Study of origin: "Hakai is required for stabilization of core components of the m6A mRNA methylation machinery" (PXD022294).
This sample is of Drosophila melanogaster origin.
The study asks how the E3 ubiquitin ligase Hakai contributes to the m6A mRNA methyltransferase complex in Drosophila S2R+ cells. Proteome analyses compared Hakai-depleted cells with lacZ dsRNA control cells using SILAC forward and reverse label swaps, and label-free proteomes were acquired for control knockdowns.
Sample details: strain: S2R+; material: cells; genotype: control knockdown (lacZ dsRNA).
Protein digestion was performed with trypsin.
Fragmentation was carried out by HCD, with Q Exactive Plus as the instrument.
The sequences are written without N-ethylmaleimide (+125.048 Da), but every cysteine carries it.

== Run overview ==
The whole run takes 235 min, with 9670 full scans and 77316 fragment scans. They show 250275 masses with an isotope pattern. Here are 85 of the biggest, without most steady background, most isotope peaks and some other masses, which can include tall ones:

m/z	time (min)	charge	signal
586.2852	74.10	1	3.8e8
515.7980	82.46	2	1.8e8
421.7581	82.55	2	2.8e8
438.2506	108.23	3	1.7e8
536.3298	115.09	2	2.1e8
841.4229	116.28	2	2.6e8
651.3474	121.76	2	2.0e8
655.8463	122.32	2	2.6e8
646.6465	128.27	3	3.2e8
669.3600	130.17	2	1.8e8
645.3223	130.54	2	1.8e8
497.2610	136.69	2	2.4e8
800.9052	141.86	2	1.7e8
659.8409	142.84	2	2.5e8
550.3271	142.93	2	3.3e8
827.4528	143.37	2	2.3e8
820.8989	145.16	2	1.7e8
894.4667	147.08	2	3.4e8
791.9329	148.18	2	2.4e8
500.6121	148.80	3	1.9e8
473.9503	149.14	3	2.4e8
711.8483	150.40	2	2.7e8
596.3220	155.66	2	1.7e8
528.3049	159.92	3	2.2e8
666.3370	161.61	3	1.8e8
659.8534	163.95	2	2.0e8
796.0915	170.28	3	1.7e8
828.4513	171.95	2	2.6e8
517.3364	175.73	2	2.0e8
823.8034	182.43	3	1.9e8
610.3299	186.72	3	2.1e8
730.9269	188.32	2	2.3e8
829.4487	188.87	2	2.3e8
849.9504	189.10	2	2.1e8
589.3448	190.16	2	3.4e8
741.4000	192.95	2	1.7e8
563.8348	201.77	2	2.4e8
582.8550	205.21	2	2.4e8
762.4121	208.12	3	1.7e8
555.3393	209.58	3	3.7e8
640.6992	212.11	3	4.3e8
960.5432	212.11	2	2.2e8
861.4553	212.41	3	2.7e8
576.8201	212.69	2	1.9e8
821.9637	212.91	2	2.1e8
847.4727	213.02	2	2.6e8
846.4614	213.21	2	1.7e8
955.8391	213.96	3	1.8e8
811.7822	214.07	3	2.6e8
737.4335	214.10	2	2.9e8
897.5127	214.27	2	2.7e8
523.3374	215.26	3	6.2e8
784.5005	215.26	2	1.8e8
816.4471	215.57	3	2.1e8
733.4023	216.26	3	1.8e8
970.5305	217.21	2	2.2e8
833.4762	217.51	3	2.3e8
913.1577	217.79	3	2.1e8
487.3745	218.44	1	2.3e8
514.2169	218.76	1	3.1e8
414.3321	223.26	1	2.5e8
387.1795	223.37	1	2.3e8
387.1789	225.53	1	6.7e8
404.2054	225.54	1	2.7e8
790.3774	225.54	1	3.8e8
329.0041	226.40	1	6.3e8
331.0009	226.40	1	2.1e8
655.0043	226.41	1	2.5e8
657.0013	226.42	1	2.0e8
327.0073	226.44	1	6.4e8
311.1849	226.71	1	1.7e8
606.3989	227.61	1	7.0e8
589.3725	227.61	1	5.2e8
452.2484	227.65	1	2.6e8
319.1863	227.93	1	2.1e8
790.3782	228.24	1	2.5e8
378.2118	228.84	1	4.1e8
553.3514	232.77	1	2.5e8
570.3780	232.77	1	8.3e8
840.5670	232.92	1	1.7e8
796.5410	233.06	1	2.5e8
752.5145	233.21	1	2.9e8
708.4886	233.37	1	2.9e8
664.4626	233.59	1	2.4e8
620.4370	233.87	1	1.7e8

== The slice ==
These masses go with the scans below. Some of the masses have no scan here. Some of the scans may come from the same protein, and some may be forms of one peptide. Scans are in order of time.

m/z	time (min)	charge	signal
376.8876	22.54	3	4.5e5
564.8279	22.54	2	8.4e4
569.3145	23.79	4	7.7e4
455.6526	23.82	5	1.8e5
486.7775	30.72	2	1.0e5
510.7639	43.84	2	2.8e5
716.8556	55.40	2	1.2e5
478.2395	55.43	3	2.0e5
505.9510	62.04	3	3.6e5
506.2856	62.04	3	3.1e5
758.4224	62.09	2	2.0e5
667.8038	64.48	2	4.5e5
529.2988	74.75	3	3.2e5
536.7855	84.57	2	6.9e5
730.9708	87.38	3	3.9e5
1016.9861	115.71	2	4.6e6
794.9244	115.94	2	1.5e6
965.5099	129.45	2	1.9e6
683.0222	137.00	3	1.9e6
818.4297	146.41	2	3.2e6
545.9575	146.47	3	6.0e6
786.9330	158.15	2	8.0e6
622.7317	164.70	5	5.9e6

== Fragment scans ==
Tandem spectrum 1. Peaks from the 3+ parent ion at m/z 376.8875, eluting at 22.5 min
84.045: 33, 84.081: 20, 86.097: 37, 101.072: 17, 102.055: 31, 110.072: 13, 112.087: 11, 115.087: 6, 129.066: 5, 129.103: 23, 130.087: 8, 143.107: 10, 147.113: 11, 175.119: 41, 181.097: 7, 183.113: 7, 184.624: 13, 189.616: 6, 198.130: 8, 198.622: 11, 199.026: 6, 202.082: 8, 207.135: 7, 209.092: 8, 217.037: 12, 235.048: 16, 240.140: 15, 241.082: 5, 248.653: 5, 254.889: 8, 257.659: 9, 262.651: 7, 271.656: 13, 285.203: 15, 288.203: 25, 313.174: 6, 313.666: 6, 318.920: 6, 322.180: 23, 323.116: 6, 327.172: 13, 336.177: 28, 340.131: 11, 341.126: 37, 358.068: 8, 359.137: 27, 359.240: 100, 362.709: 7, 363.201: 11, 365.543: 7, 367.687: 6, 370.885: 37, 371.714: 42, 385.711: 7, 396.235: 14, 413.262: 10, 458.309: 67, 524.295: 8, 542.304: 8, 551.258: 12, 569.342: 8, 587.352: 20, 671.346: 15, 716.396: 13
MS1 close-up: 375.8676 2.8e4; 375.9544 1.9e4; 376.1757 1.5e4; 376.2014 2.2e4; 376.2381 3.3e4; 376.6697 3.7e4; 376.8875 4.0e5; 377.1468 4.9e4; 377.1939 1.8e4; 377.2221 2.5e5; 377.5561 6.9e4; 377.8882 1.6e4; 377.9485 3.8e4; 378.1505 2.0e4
Best hit: RKQEEVALR
Confidence: 0.99
Fragment annotation: Imm-E-H2O (84.045), Imm-K-NH3 (84.081), Imm-L/I (86.097), Imm-Q (101.072), Imm-E (102.055), Imm-R-NH3 (112.087), b2^2 (143.107), y1 (175.119), b3-H2O^2 (198.130), b3-NH3^2 (198.622), b3^2 (207.135), b4-H2O^2 (262.651), b4^2 (271.656), b2 (285.203), y2 (288.203), b5-H2O^2 (327.172), b5^2 (336.177), y3 (359.240), precursor-H2O^3 (370.885), b6^2 (385.711), b3-NH3 (396.235), b3 (413.262), y4 (458.309), b4-H2O (524.295), b4 (542.304), y5-H2O (569.342), y5 (587.352), b5 (671.346), y6 (716.396)

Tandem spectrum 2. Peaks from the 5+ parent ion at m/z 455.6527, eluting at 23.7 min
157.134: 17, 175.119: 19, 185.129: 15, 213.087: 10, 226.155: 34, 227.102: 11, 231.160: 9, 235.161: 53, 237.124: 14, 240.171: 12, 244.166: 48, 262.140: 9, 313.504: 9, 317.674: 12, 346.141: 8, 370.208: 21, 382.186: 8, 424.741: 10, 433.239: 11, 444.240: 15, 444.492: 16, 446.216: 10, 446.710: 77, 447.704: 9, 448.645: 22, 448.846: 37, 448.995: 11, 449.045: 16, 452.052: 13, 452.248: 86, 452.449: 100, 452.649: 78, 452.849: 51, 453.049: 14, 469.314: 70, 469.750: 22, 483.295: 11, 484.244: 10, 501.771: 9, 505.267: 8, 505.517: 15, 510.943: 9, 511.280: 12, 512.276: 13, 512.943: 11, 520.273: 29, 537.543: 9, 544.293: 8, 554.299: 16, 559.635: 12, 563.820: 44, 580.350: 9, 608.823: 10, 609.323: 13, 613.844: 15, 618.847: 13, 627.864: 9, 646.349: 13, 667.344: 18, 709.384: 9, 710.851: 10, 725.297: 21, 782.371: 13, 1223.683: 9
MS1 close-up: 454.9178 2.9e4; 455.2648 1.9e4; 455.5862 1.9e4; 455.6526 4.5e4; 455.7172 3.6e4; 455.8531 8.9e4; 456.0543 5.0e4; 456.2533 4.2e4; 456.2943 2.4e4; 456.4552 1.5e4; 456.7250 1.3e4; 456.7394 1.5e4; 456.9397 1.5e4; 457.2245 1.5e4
Best hit: KKPEEKPIKEEPNEEPKPK
Confidence: 0.85
Lower-ranked matches: none of these, 0.15
Fragment annotation: y2-H2O (226.155), y4^2 (235.161), b2-NH3 (240.171), y2 (244.166), y8^3 (313.504), precursor-H2O^5 (452.052), precursor-NH3^5 (452.248), precursor-NH3^5 iso1 (452.449), precursor-NH3^5 iso2 (452.649), precursor-NH3^5 iso3 (452.849), y4 (469.314), y8^2 (469.750), b4 (483.295), internal-KPEE (484.244), y13^3 (512.276), b14^3 (559.635), y5-H2O (580.350), y6-H2O (709.384)

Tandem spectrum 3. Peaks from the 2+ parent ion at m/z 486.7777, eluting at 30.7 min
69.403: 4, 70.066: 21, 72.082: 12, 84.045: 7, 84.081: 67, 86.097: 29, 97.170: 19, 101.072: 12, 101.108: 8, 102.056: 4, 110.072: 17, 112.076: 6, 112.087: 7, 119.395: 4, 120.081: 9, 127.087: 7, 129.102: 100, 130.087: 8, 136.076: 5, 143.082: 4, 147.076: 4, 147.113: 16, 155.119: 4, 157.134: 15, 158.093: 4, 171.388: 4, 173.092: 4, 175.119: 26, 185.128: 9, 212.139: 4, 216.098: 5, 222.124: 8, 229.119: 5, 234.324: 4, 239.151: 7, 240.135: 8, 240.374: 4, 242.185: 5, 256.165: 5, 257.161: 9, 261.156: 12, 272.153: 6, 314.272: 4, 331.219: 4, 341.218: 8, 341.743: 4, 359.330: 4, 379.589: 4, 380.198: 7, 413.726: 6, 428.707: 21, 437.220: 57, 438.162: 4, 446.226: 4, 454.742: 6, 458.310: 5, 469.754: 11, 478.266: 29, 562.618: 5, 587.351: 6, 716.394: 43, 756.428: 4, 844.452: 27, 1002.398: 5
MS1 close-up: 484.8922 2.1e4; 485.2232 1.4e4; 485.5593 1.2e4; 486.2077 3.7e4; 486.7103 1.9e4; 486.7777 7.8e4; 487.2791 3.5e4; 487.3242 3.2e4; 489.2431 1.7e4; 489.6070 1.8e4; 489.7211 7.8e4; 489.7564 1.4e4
Against scan 1, this peptide measures about 156.10 Da lighter. The peaks in common include that scan's y1, y4, y5 and y6. Shifted by that mass: scan 1's b3 to 257.161 (b2 here).
Best hit: KQEEVALR
Confidence: 0.95
Fragment annotation: Imm-V (72.082), Imm-E-H2O (84.045), Imm-K-NH3 (84.081), Imm-L/I (86.097), Imm-Q (101.072), a1 (101.108), Imm-E (102.056), Imm-R-NH3 (112.087), y1-NH3 (158.093), y1 (175.119), b2-H2O (239.151), b2-NH3 (240.135), b2 (257.161), y7-H2O^2 (413.726), y4 (458.310), precursor-NH3^2 (478.266), y5 (587.351), y6 (716.394), y7 (844.452)

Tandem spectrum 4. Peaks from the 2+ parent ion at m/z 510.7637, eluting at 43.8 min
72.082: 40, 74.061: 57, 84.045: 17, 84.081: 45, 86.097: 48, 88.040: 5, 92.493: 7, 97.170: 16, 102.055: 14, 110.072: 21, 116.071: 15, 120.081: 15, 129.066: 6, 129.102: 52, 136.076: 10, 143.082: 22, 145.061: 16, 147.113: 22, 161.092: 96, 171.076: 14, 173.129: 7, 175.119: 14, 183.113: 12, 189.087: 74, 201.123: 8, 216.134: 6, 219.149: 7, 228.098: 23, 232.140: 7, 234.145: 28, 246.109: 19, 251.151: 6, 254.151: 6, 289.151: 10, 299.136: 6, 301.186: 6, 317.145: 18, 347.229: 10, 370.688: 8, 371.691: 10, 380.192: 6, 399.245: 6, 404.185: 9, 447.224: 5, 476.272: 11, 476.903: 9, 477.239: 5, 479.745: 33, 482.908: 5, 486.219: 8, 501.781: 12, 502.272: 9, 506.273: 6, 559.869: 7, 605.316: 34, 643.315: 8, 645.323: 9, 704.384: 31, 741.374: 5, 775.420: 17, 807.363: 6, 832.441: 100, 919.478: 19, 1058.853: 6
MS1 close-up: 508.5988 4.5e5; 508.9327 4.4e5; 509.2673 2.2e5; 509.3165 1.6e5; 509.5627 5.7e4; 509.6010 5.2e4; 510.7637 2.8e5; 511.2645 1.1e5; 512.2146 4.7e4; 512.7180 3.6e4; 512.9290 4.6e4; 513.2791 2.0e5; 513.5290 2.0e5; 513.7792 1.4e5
Best hit: TSGAVEEISK
Confidence: 0.99
Fragment annotation: Imm-V (72.082), a1 (74.061), Imm-E-H2O (84.045), Imm-K-NH3 (84.081), Imm-L/I (86.097), Imm-E (102.055), internal-GA (129.066), y1-H2O (129.102), internal-SG (145.061), y1 (147.113), a2 (161.092), b2-H2O (171.076), internal-IS-CO (173.129), internal-IS-H2O (183.113), b2 (189.087), internal-IS (201.123), y2-H2O (216.134), b3-H2O (228.098), y2 (234.145), b3 (246.109), a4 (289.151), b4-H2O (299.136), b4 (317.145), y3 (347.229), y4 (476.272), y5 (605.316), y6 (704.384), y7 (775.420), y8 (832.441), y9 (919.478)

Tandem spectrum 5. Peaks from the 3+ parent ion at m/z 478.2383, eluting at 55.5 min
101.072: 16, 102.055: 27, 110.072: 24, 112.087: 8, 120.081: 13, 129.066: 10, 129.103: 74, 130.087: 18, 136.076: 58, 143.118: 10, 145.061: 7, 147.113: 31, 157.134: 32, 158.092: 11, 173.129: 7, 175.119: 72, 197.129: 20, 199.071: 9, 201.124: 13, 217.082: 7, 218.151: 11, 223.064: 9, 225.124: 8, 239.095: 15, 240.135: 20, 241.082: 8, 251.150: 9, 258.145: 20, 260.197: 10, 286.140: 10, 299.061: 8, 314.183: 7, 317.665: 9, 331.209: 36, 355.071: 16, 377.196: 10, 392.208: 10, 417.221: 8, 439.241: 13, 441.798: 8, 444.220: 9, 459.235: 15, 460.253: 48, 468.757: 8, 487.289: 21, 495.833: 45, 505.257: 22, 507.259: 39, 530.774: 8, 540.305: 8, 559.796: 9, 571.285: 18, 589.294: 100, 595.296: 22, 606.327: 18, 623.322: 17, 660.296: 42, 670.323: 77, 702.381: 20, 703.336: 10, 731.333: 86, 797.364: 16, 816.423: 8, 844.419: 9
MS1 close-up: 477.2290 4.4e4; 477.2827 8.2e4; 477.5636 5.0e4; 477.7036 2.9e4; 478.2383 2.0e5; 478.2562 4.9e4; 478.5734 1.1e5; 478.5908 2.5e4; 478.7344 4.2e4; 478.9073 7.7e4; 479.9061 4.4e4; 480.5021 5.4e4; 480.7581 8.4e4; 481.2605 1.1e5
Best hit: GRTESEAIEEGVR
Confidence: 0.99
Fragment annotation: Imm-E (102.055), Imm-R-NH3 (112.087), b3^2 (158.092), y1 (175.119), internal-EGV (286.140), y3-NH3 (314.183), y3 (331.209), b4 (444.220), y12^3 (459.235), y4 (460.253), y5-H2O (571.285), y5 (589.294), b6 (660.296), y6 (702.381), a7 (703.336), b7 (731.333), a8 (816.423), b8 (844.419)

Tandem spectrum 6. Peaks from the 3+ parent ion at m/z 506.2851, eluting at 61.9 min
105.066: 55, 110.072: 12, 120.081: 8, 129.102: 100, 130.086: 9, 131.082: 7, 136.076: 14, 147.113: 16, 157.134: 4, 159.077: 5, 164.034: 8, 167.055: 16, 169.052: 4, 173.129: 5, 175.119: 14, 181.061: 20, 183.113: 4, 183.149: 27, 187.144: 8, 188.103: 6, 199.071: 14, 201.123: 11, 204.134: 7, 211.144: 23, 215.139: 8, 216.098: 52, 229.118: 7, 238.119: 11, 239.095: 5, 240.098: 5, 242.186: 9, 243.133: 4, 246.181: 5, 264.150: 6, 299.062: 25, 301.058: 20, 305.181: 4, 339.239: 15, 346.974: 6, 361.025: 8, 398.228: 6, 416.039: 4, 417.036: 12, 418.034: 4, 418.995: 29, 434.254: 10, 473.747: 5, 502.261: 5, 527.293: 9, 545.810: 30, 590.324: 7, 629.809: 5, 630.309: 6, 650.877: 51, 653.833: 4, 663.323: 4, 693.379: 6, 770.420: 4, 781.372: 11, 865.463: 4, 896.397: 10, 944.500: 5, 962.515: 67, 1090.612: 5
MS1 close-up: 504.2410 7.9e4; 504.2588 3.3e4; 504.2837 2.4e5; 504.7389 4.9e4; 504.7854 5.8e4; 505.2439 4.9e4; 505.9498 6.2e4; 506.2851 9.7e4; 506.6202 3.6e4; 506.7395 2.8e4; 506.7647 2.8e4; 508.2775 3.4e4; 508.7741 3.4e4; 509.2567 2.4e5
Best hit: SQPLKPTASSTLTGK picked at isotope +1
Confidence: 0.99
Fragment annotation: y1-H2O (129.102), y1-NH3 (130.086), y1 (147.113), a2 (188.103), b2-NH3 (199.071), y4-NH3^2 (201.123), y2 (204.134), b2 (216.098), y3 (305.181), internal-PLK (339.239), y13^3 (434.254), y11^2 (545.810), y13^2 (650.877), y7 (693.379), y9 (865.463), y10-H2O (944.500), y10 (962.515), y11 (1090.612)

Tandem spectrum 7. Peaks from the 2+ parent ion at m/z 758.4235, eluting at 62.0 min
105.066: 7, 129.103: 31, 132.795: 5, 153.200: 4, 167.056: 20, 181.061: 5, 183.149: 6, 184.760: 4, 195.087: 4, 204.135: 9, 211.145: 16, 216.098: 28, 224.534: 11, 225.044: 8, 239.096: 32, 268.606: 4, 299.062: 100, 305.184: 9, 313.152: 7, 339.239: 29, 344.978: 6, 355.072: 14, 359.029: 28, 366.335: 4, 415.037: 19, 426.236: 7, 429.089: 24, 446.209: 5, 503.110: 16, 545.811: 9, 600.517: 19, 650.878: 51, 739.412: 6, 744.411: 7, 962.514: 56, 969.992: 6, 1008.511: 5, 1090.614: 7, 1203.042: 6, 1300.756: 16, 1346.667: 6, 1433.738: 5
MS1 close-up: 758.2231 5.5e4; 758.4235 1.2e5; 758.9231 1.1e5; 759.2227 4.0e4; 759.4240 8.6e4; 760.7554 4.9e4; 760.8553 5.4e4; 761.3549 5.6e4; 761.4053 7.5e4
Best hit: SQPLKPTASSTLTGK
Confidence: 0.90
Fragment annotation: y1-H2O (129.103), y2 (204.135), b2 (216.098), y3 (305.184), b3 (313.152), internal-PLK (339.239), b4 (426.236), y11^2 (545.811), y13^2 (650.878), y10 (962.514), y11 (1090.614), y13 (1300.756)

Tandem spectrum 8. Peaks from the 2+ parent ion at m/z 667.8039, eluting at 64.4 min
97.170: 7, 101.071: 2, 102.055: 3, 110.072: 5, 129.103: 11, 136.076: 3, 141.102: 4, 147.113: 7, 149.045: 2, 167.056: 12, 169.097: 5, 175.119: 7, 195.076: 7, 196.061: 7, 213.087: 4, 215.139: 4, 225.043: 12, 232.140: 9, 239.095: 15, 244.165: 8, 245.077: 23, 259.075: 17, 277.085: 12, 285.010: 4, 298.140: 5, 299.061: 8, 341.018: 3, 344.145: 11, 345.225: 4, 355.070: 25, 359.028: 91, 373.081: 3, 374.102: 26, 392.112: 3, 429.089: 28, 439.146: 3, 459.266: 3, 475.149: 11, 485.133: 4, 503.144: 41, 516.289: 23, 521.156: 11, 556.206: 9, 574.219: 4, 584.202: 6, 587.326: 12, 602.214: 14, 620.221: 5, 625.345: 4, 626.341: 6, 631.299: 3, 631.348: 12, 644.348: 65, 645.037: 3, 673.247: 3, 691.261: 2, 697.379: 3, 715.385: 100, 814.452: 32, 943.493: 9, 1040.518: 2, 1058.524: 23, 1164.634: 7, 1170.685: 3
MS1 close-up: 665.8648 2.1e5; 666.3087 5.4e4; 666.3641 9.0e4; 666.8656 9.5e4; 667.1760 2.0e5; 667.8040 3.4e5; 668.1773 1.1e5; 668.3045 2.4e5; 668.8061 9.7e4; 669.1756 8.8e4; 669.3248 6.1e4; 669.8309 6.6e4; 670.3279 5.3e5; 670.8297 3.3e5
Best hit: EM[Oxidation]DEVAGAGNLGR
Confidence: 0.99
Fragment annotation: a1 (102.055), y1 (175.119), b2-CH4SO (213.087), y2 (232.140), internal-DE (245.077), b2-H2O (259.075), b2 (277.085), internal-DEV (344.145), y3 (345.225), b3-H2O (374.102), b3 (392.112), y4 (459.266), b4-H2O (503.144), y5 (516.289), b4 (521.156), y6 (587.326), b5-H2O (602.214), b5 (620.221), y7 (644.348), b6-H2O (673.247), b6 (691.261), y8 (715.385), y9 (814.452), y10 (943.493), y11-H2O (1040.518), y11 (1058.524)

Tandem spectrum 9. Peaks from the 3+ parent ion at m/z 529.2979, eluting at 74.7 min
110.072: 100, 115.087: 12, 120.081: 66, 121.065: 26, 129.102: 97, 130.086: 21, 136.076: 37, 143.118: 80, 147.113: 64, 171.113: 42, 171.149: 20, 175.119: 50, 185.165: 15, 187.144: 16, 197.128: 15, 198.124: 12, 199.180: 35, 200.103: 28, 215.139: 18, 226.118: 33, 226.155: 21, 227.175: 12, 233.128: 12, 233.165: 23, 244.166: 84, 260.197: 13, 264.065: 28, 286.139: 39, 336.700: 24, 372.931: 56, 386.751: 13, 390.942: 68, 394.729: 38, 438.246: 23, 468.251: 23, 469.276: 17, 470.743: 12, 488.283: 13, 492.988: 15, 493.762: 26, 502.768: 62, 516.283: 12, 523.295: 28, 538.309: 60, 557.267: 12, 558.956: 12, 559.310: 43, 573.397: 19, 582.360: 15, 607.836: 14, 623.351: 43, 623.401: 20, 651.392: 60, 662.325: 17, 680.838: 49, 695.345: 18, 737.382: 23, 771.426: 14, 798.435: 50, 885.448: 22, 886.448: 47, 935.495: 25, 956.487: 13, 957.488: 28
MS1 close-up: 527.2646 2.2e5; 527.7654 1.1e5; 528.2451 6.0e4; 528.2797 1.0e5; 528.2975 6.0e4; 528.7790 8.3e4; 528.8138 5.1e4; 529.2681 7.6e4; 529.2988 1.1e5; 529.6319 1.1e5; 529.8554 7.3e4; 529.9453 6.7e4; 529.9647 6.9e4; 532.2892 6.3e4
Best hit: RGGPAVIHSELPQPK
Confidence: 0.99
Fragment annotation: Imm-H (110.072), y1-H2O (129.102), y1-NH3 (130.086), y1 (147.113), internal-GPA (226.118), y2-H2O (226.155), y2 (244.166), b8^2 (394.729), b9^2 (438.246), y8^2 (468.251), y4 (469.276), b10-H2O^2 (493.762), b10^2 (502.768), y9-NH3^2 (516.283), precursor-H2O^3 (523.295), b6 (538.309), b11^2 (559.310), y5 (582.360), b12^2 (607.836), a7 (623.401), b7 (651.392), b8-NH3 (771.426), y7 (798.435), y8 (935.495)

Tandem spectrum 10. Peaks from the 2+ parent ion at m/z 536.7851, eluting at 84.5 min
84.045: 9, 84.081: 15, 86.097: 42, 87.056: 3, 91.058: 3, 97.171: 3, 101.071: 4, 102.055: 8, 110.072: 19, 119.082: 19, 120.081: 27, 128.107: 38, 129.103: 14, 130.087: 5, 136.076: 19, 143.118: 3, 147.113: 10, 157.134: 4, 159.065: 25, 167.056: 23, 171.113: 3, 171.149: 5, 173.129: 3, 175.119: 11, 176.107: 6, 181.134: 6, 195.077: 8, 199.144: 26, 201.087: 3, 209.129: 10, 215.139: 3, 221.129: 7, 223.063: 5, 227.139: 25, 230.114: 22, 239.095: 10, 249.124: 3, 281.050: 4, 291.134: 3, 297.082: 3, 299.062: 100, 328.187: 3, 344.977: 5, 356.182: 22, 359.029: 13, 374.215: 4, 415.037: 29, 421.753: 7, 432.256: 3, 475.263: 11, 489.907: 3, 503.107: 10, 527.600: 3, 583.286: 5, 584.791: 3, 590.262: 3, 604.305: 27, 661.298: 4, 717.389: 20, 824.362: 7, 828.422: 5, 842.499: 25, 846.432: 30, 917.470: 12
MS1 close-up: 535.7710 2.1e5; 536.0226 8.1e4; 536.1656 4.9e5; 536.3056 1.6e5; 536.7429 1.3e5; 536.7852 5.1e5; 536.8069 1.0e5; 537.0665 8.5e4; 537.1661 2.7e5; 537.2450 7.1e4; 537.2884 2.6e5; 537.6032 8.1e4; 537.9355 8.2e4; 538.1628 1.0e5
Best hit: [Acetyl]-LAEKNAEGAK
Confidence: 0.65
Lower-ranked matches: none of these, 0.35
Fragment annotation: Imm-E-H2O (84.045), Imm-K-NH3 (84.081), Imm-L/I (86.097), Imm-N (87.056), Imm-E (102.055), a1 (128.107), y1-H2O (129.103), y1-NH3 (130.087), y1 (147.113), a2 (199.144), b2-H2O (209.129), b2 (227.139), a3 (328.187), b3 (356.182), y7 (717.389), y8-H2O (828.422), y8 (846.432), y9 (917.470)

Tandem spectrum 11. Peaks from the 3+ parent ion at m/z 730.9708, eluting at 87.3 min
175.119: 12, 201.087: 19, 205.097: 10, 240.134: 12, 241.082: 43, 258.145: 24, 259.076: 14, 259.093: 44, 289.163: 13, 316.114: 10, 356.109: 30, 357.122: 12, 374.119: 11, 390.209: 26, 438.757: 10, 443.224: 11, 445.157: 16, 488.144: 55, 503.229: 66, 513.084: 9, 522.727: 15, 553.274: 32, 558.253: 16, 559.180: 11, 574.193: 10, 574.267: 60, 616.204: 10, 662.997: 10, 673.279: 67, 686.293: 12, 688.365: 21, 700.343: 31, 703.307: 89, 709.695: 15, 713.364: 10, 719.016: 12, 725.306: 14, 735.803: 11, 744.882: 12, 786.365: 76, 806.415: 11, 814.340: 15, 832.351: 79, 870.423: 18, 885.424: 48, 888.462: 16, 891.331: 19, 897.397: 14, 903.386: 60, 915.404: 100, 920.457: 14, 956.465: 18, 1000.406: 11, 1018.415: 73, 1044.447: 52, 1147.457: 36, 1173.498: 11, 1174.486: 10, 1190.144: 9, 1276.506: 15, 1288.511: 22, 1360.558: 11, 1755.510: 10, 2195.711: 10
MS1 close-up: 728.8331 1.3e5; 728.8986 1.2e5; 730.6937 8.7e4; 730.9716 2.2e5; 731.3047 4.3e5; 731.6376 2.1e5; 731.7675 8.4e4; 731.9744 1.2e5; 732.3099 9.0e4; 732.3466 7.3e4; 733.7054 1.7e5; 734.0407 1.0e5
Best hit: KENADDLEEEDAEEACQK
Confidence: 0.99
Fragment annotation: internal-AE (201.087), b2-H2O (240.134), internal-EE-H2O (241.082), b2 (258.145), internal-EE (259.093), internal-EDA (316.114), internal-EED-H2O (356.109), internal-CQ (357.122), internal-EED (374.119), b4 (443.224), internal-EEDA (445.157), y3 (503.229), b9^2 (522.727), b5 (558.253), y4 (574.267), b6 (673.279), y5 (703.307), b13-H2O^2 (735.803), b7 (786.365), y6-H2O (814.340), y6 (832.351), b8-H2O (897.397), y7 (903.386), b8 (915.404), y8-H2O (1000.406), y8 (1018.415), b9 (1044.447), y9 (1147.457), b10 (1173.498), y10 (1276.506), b11 (1288.511)

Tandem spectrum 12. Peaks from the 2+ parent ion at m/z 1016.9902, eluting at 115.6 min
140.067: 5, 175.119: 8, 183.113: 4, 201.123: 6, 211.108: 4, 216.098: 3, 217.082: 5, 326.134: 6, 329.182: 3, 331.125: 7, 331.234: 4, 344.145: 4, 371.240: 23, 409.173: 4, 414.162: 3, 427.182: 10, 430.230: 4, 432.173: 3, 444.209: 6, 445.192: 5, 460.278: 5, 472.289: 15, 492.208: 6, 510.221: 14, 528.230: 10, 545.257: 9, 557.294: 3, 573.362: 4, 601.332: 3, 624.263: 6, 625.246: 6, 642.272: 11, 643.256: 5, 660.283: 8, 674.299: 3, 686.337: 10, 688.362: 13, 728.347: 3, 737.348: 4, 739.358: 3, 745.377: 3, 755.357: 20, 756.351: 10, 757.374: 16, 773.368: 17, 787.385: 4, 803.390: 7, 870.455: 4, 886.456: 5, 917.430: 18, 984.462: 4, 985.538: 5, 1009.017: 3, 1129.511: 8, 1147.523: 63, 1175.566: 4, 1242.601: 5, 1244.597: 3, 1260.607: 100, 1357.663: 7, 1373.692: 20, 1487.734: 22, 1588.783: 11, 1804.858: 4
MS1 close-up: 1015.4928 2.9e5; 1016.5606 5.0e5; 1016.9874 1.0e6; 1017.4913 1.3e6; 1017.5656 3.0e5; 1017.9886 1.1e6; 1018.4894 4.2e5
Best hit: EVDTTNIIETNDSETPVR
Confidence: 0.99
Fragment annotation: y1 (175.119), a2 (201.123), b2-H2O (211.108), internal-TN (216.098), internal-DT (217.082), b3-H2O (326.134), internal-TNI (329.182), internal-TND (331.125), b3 (344.145), y3 (371.240), b4-H2O (427.182), internal-TTNI (430.230), internal-DTTN (432.173), b4 (445.192), y4 (472.289), b5-H2O (528.230), y5 (601.332), b6-H2O (642.272), b6-NH3 (643.256), b6 (660.283), y6 (688.362), a7 (745.377), b7-H2O (755.357), b7 (773.368), y7 (803.390), b8 (886.456), y8 (917.430), y10-H2O (1129.511), y10 (1147.523), y11-H2O (1242.601), y11 (1260.607), y12 (1373.692), y13 (1487.734), y14 (1588.783), y16 (1804.858)

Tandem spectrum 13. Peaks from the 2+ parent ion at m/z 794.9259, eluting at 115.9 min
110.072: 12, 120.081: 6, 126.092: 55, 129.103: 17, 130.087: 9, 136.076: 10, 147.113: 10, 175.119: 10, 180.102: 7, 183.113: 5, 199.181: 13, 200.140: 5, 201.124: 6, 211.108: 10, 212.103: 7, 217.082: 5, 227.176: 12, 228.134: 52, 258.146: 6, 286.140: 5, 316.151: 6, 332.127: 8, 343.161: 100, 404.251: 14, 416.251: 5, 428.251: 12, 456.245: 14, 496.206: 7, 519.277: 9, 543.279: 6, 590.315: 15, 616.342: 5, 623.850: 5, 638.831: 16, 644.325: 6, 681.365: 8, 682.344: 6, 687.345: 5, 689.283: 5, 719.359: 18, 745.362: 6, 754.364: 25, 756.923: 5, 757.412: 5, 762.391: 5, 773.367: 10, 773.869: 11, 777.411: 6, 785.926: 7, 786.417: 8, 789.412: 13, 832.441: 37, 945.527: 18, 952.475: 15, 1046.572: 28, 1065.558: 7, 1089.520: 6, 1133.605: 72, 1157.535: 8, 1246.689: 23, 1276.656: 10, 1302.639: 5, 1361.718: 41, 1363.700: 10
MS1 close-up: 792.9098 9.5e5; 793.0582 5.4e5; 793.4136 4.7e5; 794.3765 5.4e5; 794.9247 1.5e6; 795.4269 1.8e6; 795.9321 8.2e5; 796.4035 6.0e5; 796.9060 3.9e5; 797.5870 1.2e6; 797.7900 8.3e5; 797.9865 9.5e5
Best hit: [Acetyl]-GKDISTIIEADKEK
Confidence: 0.85
Lower-ranked matches: GK[Acetyl]DISTIIEADKEK, 0.05
The fragments leave the site open.
Fragment annotation (best match): y1-H2O (129.103), y1-NH3 (130.087), y1 (147.113), internal-IS-H2O (183.113), internal-II-CO (199.181), a2 (200.140), internal-IS (201.124), b2-NH3 (211.108), internal-II (227.176), b2 (228.134), y2-H2O (258.146), internal-DIS (316.151), b3 (343.161), y3 (404.251), a4 (428.251), b4 (456.245), y4 (519.277), b5 (543.279), y5 (590.315), y11^2 (623.850), b6 (644.325), y12^2 (681.365), y6 (719.359), b7 (757.412), precursor-H2O^2 (785.926), precursor-NH3^2 (786.417), y7 (832.441), y8 (945.527), y9 (1046.572), y10 (1133.605), y11 (1246.689), y12 (1361.718)

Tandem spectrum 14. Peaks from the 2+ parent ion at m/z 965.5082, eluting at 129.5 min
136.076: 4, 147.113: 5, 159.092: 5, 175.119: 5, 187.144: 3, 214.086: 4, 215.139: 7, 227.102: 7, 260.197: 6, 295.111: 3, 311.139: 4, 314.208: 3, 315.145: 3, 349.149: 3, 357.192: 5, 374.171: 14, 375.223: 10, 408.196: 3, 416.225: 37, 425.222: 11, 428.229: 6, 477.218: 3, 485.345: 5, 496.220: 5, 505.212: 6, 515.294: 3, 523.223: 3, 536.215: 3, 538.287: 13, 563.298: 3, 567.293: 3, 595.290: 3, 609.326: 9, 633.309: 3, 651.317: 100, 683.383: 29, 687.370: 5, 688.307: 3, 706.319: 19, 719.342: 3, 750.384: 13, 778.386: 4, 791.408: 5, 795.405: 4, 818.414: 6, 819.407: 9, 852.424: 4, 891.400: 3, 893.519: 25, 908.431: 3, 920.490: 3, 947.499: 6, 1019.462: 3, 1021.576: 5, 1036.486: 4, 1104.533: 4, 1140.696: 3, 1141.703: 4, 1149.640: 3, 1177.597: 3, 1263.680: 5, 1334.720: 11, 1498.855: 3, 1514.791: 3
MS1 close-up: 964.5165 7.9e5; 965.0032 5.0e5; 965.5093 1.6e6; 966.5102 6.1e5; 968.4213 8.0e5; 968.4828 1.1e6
Best hit: FYGQVANQQPIPAVPGSR picked at isotope +1
Confidence: 0.99
Fragment annotation: Imm-Y (136.076), y1 (175.119), b2 (311.139), internal-YGQ (349.149), y4 (416.225), b4 (496.220), y5 (515.294), a5 (567.293), b5 (595.290), y7 (683.383), b8-NH3 (891.400), y9 (893.519), b8 (908.431), b9-NH3 (1019.462), y10 (1021.576), b9 (1036.486), y11 (1149.640), y12 (1263.680), y13 (1334.720)

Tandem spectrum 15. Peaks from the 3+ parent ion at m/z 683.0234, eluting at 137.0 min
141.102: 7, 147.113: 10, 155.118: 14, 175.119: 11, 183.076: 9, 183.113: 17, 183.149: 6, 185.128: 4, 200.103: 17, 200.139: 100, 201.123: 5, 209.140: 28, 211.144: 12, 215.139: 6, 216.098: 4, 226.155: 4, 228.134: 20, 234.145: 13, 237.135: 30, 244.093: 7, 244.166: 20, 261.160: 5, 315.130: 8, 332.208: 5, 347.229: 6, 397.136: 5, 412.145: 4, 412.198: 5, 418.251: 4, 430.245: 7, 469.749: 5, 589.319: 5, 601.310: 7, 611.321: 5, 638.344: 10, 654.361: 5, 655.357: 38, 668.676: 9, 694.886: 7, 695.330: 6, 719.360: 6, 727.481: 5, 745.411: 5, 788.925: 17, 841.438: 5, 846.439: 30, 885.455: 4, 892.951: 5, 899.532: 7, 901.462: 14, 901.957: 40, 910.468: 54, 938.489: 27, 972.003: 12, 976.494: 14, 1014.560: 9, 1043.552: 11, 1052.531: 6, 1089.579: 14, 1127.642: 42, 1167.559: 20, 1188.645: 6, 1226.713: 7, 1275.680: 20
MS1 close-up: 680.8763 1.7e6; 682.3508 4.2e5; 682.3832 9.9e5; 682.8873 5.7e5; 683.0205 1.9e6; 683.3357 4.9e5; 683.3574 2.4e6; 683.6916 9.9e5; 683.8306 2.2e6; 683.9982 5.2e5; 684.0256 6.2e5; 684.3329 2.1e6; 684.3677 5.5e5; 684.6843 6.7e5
Best hit: NIQDSTISVIEKNEEISK
Confidence: 0.99
Fragment annotation: y1 (147.113), internal-IS-H2O (183.113), a2 (200.139), internal-IS (201.123), internal-TI (215.139), internal-QD-CO (216.098), b2 (228.134), y2 (234.145), internal-QD (244.093), y3 (347.229), y11^2 (638.344), y12^2 (694.886), y6 (719.360), y13^2 (745.411), y14^2 (788.925), y15^2 (846.439), y16-H2O^2 (901.462), y16-NH3^2 (901.957), y16^2 (910.468), y8 (976.494), y9 (1089.579), y10 (1188.645), y11 (1275.680)
Further peaks fit a co-eluting peptide: AQDNPWPQWPK [z=2] - b2 (200.103), y2 (244.166), b3 (315.130), y3 (430.245), y5 (655.357), y6 (841.438), y7 (938.489), y8 (1052.531), y9 (1167.559)

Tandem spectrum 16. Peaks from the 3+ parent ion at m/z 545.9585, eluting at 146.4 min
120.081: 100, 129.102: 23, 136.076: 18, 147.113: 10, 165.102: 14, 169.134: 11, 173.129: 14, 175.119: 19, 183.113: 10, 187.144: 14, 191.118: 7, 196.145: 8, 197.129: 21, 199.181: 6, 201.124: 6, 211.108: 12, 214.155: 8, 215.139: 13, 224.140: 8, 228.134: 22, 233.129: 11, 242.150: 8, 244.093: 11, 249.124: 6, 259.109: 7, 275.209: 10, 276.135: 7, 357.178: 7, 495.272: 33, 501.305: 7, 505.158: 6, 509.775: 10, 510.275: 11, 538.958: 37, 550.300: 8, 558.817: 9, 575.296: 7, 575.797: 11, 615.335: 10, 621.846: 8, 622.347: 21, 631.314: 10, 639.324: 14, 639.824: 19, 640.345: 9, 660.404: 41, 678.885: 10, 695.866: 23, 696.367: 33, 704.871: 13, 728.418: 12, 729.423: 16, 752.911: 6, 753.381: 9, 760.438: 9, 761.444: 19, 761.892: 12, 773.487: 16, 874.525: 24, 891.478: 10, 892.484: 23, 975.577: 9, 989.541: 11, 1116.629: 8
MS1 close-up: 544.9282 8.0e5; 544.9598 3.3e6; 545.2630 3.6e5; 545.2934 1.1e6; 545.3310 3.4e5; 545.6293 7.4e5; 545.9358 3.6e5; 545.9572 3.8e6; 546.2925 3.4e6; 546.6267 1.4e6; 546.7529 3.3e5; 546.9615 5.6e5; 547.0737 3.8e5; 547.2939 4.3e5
Best hit: LNEYDDLINSALKK
Confidence: 0.99
Fragment annotation: y1-H2O (129.102), Imm-Y (136.076), y1 (147.113), b2-NH3 (211.108), b2 (228.134), y2 (275.209), b3 (357.178), y9^2 (501.305), y10-NH3^2 (550.300), y10^2 (558.817), y11^2 (640.345), y6 (660.404), y12-H2O^2 (695.866), y12-H2O^2 iso1 (696.367), y12^2 (704.871), y13-NH3^2 (753.381), y13^2 (761.892), y7 (773.487), y10 (1116.629)

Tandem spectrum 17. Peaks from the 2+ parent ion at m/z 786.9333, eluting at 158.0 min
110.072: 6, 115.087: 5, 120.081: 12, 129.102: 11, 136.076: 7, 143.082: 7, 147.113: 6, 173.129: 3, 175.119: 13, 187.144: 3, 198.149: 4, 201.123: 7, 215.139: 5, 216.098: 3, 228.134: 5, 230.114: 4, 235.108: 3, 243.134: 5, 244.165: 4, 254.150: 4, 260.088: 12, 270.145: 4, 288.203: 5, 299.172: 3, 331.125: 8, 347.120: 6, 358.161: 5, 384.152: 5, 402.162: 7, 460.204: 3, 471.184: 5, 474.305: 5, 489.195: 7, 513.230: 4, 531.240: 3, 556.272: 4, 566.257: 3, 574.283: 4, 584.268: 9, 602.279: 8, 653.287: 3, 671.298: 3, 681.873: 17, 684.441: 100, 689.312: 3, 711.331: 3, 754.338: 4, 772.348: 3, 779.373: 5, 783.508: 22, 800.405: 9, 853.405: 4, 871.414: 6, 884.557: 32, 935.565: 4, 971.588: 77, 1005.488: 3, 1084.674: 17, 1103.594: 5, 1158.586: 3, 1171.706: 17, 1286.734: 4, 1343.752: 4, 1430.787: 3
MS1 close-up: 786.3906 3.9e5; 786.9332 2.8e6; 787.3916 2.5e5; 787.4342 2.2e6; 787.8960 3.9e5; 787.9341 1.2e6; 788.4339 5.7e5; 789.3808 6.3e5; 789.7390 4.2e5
Best hit: AASGDSLSTVPLSVIR
Confidence: 0.99
Fragment annotation: a2 (115.087), b2 (143.082), internal-SL-CO (173.129), y1 (175.119), internal-SL (201.123), internal-ASG (216.098), b3 (230.114), internal-SGD (260.088), y2 (288.203), internal-ASGD (331.125), internal-SGDS (347.120), b5-H2O (384.152), b5 (402.162), b6-H2O (471.184), y4 (474.305), b6 (489.195), a7 (574.283), b7-H2O (584.268), b7 (602.279), b8-H2O (671.298), y6 (684.441), b8 (689.312), b9-H2O (772.348), y7 (783.508), b10-H2O (871.414), y8 (884.557), y9 (971.588), y10 (1084.674), y11 (1171.706), y12 (1286.734), y13 (1343.752), y14 (1430.787)

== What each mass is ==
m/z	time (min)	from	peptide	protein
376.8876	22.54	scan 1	RKQEEVALR	Uncharacterized protein, isoform B (Q9VID9)
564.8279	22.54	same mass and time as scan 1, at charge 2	RKQEEVALR	Uncharacterized protein, isoform B (Q9VID9)
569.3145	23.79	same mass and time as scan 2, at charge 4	KKPEEKPIKEEPNEEPKPK	Uncharacterized protein, isoform B (Q9VID9)
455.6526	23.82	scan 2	KKPEEKPIKEEPNEEPKPK	Uncharacterized protein, isoform B (Q9VID9)
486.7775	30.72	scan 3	KQEEVALR	Uncharacterized protein, isoform B (Q9VID9)
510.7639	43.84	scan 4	TSGAVEEISK	Uncharacterized protein, isoform B (Q9VID9)
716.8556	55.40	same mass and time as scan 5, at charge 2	GRTESEAIEEGVR	Uncharacterized protein, isoform B (Q9VID9)
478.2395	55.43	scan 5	GRTESEAIEEGVR	Uncharacterized protein, isoform B (Q9VID9)
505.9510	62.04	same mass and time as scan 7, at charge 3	SQPLKPTASSTLTGK	Uncharacterized protein, isoform B (Q9VID9)
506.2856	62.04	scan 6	SQPLKPTASSTLTGK picked at isotope +1	Uncharacterized protein, isoform B (Q9VID9)
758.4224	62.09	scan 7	SQPLKPTASSTLTGK	Uncharacterized protein, isoform B (Q9VID9)
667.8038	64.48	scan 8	EM[Oxidation]DEVAGAGNLGR	Uncharacterized protein, isoform B (Q9VID9)
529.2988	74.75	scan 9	RGGPAVIHSELPQPK	Uncharacterized protein, isoform B (Q9VID9)
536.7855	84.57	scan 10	[Acetyl]-LAEKNAEGAK (uncertain)	Uncharacterized protein, isoform B (Q9VID9), if the peptide is right
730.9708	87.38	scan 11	KENADDLEEEDAEEACQK	Uncharacterized protein, isoform B (Q9VID9)
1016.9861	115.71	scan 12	EVDTTNIIETNDSETPVR	Uncharacterized protein, isoform B (Q9VID9)
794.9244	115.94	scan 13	[Acetyl]-GKDISTIIEADKEK (site uncertain)	Uncharacterized protein, isoform B (Q9VID9)
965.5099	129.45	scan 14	FYGQVANQQPIPAVPGSR picked at isotope +1	Uncharacterized protein, isoform B (Q9VID9)
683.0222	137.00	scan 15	NIQDSTISVIEKNEEISK	Uncharacterized protein, isoform B (Q9VID9)
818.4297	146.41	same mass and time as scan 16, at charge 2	LNEYDDLINSALKK	Uncharacterized protein, isoform B (Q9VID9)
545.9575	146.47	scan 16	LNEYDDLINSALKK	Uncharacterized protein, isoform B (Q9VID9)
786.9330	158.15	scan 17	AASGDSLSTVPLSVIR	Uncharacterized protein, isoform B (Q9VID9)
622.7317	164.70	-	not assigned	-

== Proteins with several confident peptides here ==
- Scans 1, 2, 3, 4, 5, 6, 7, 8, 9, 11, 12, 13, 14, 15, 16 and 17: 15 peptides of Uncharacterized protein, isoform B (BEST:LD19244, Q9VID9). These scans cover residues 583-613, 826-835, 1112-1126, 1175-1193, 1205-1222, 1239-1247, 1358-1375, 1571-1611, 1883-1897, 2007-2022 and 2351-2368 of its 2663 residues. Scan 10 may belong here too.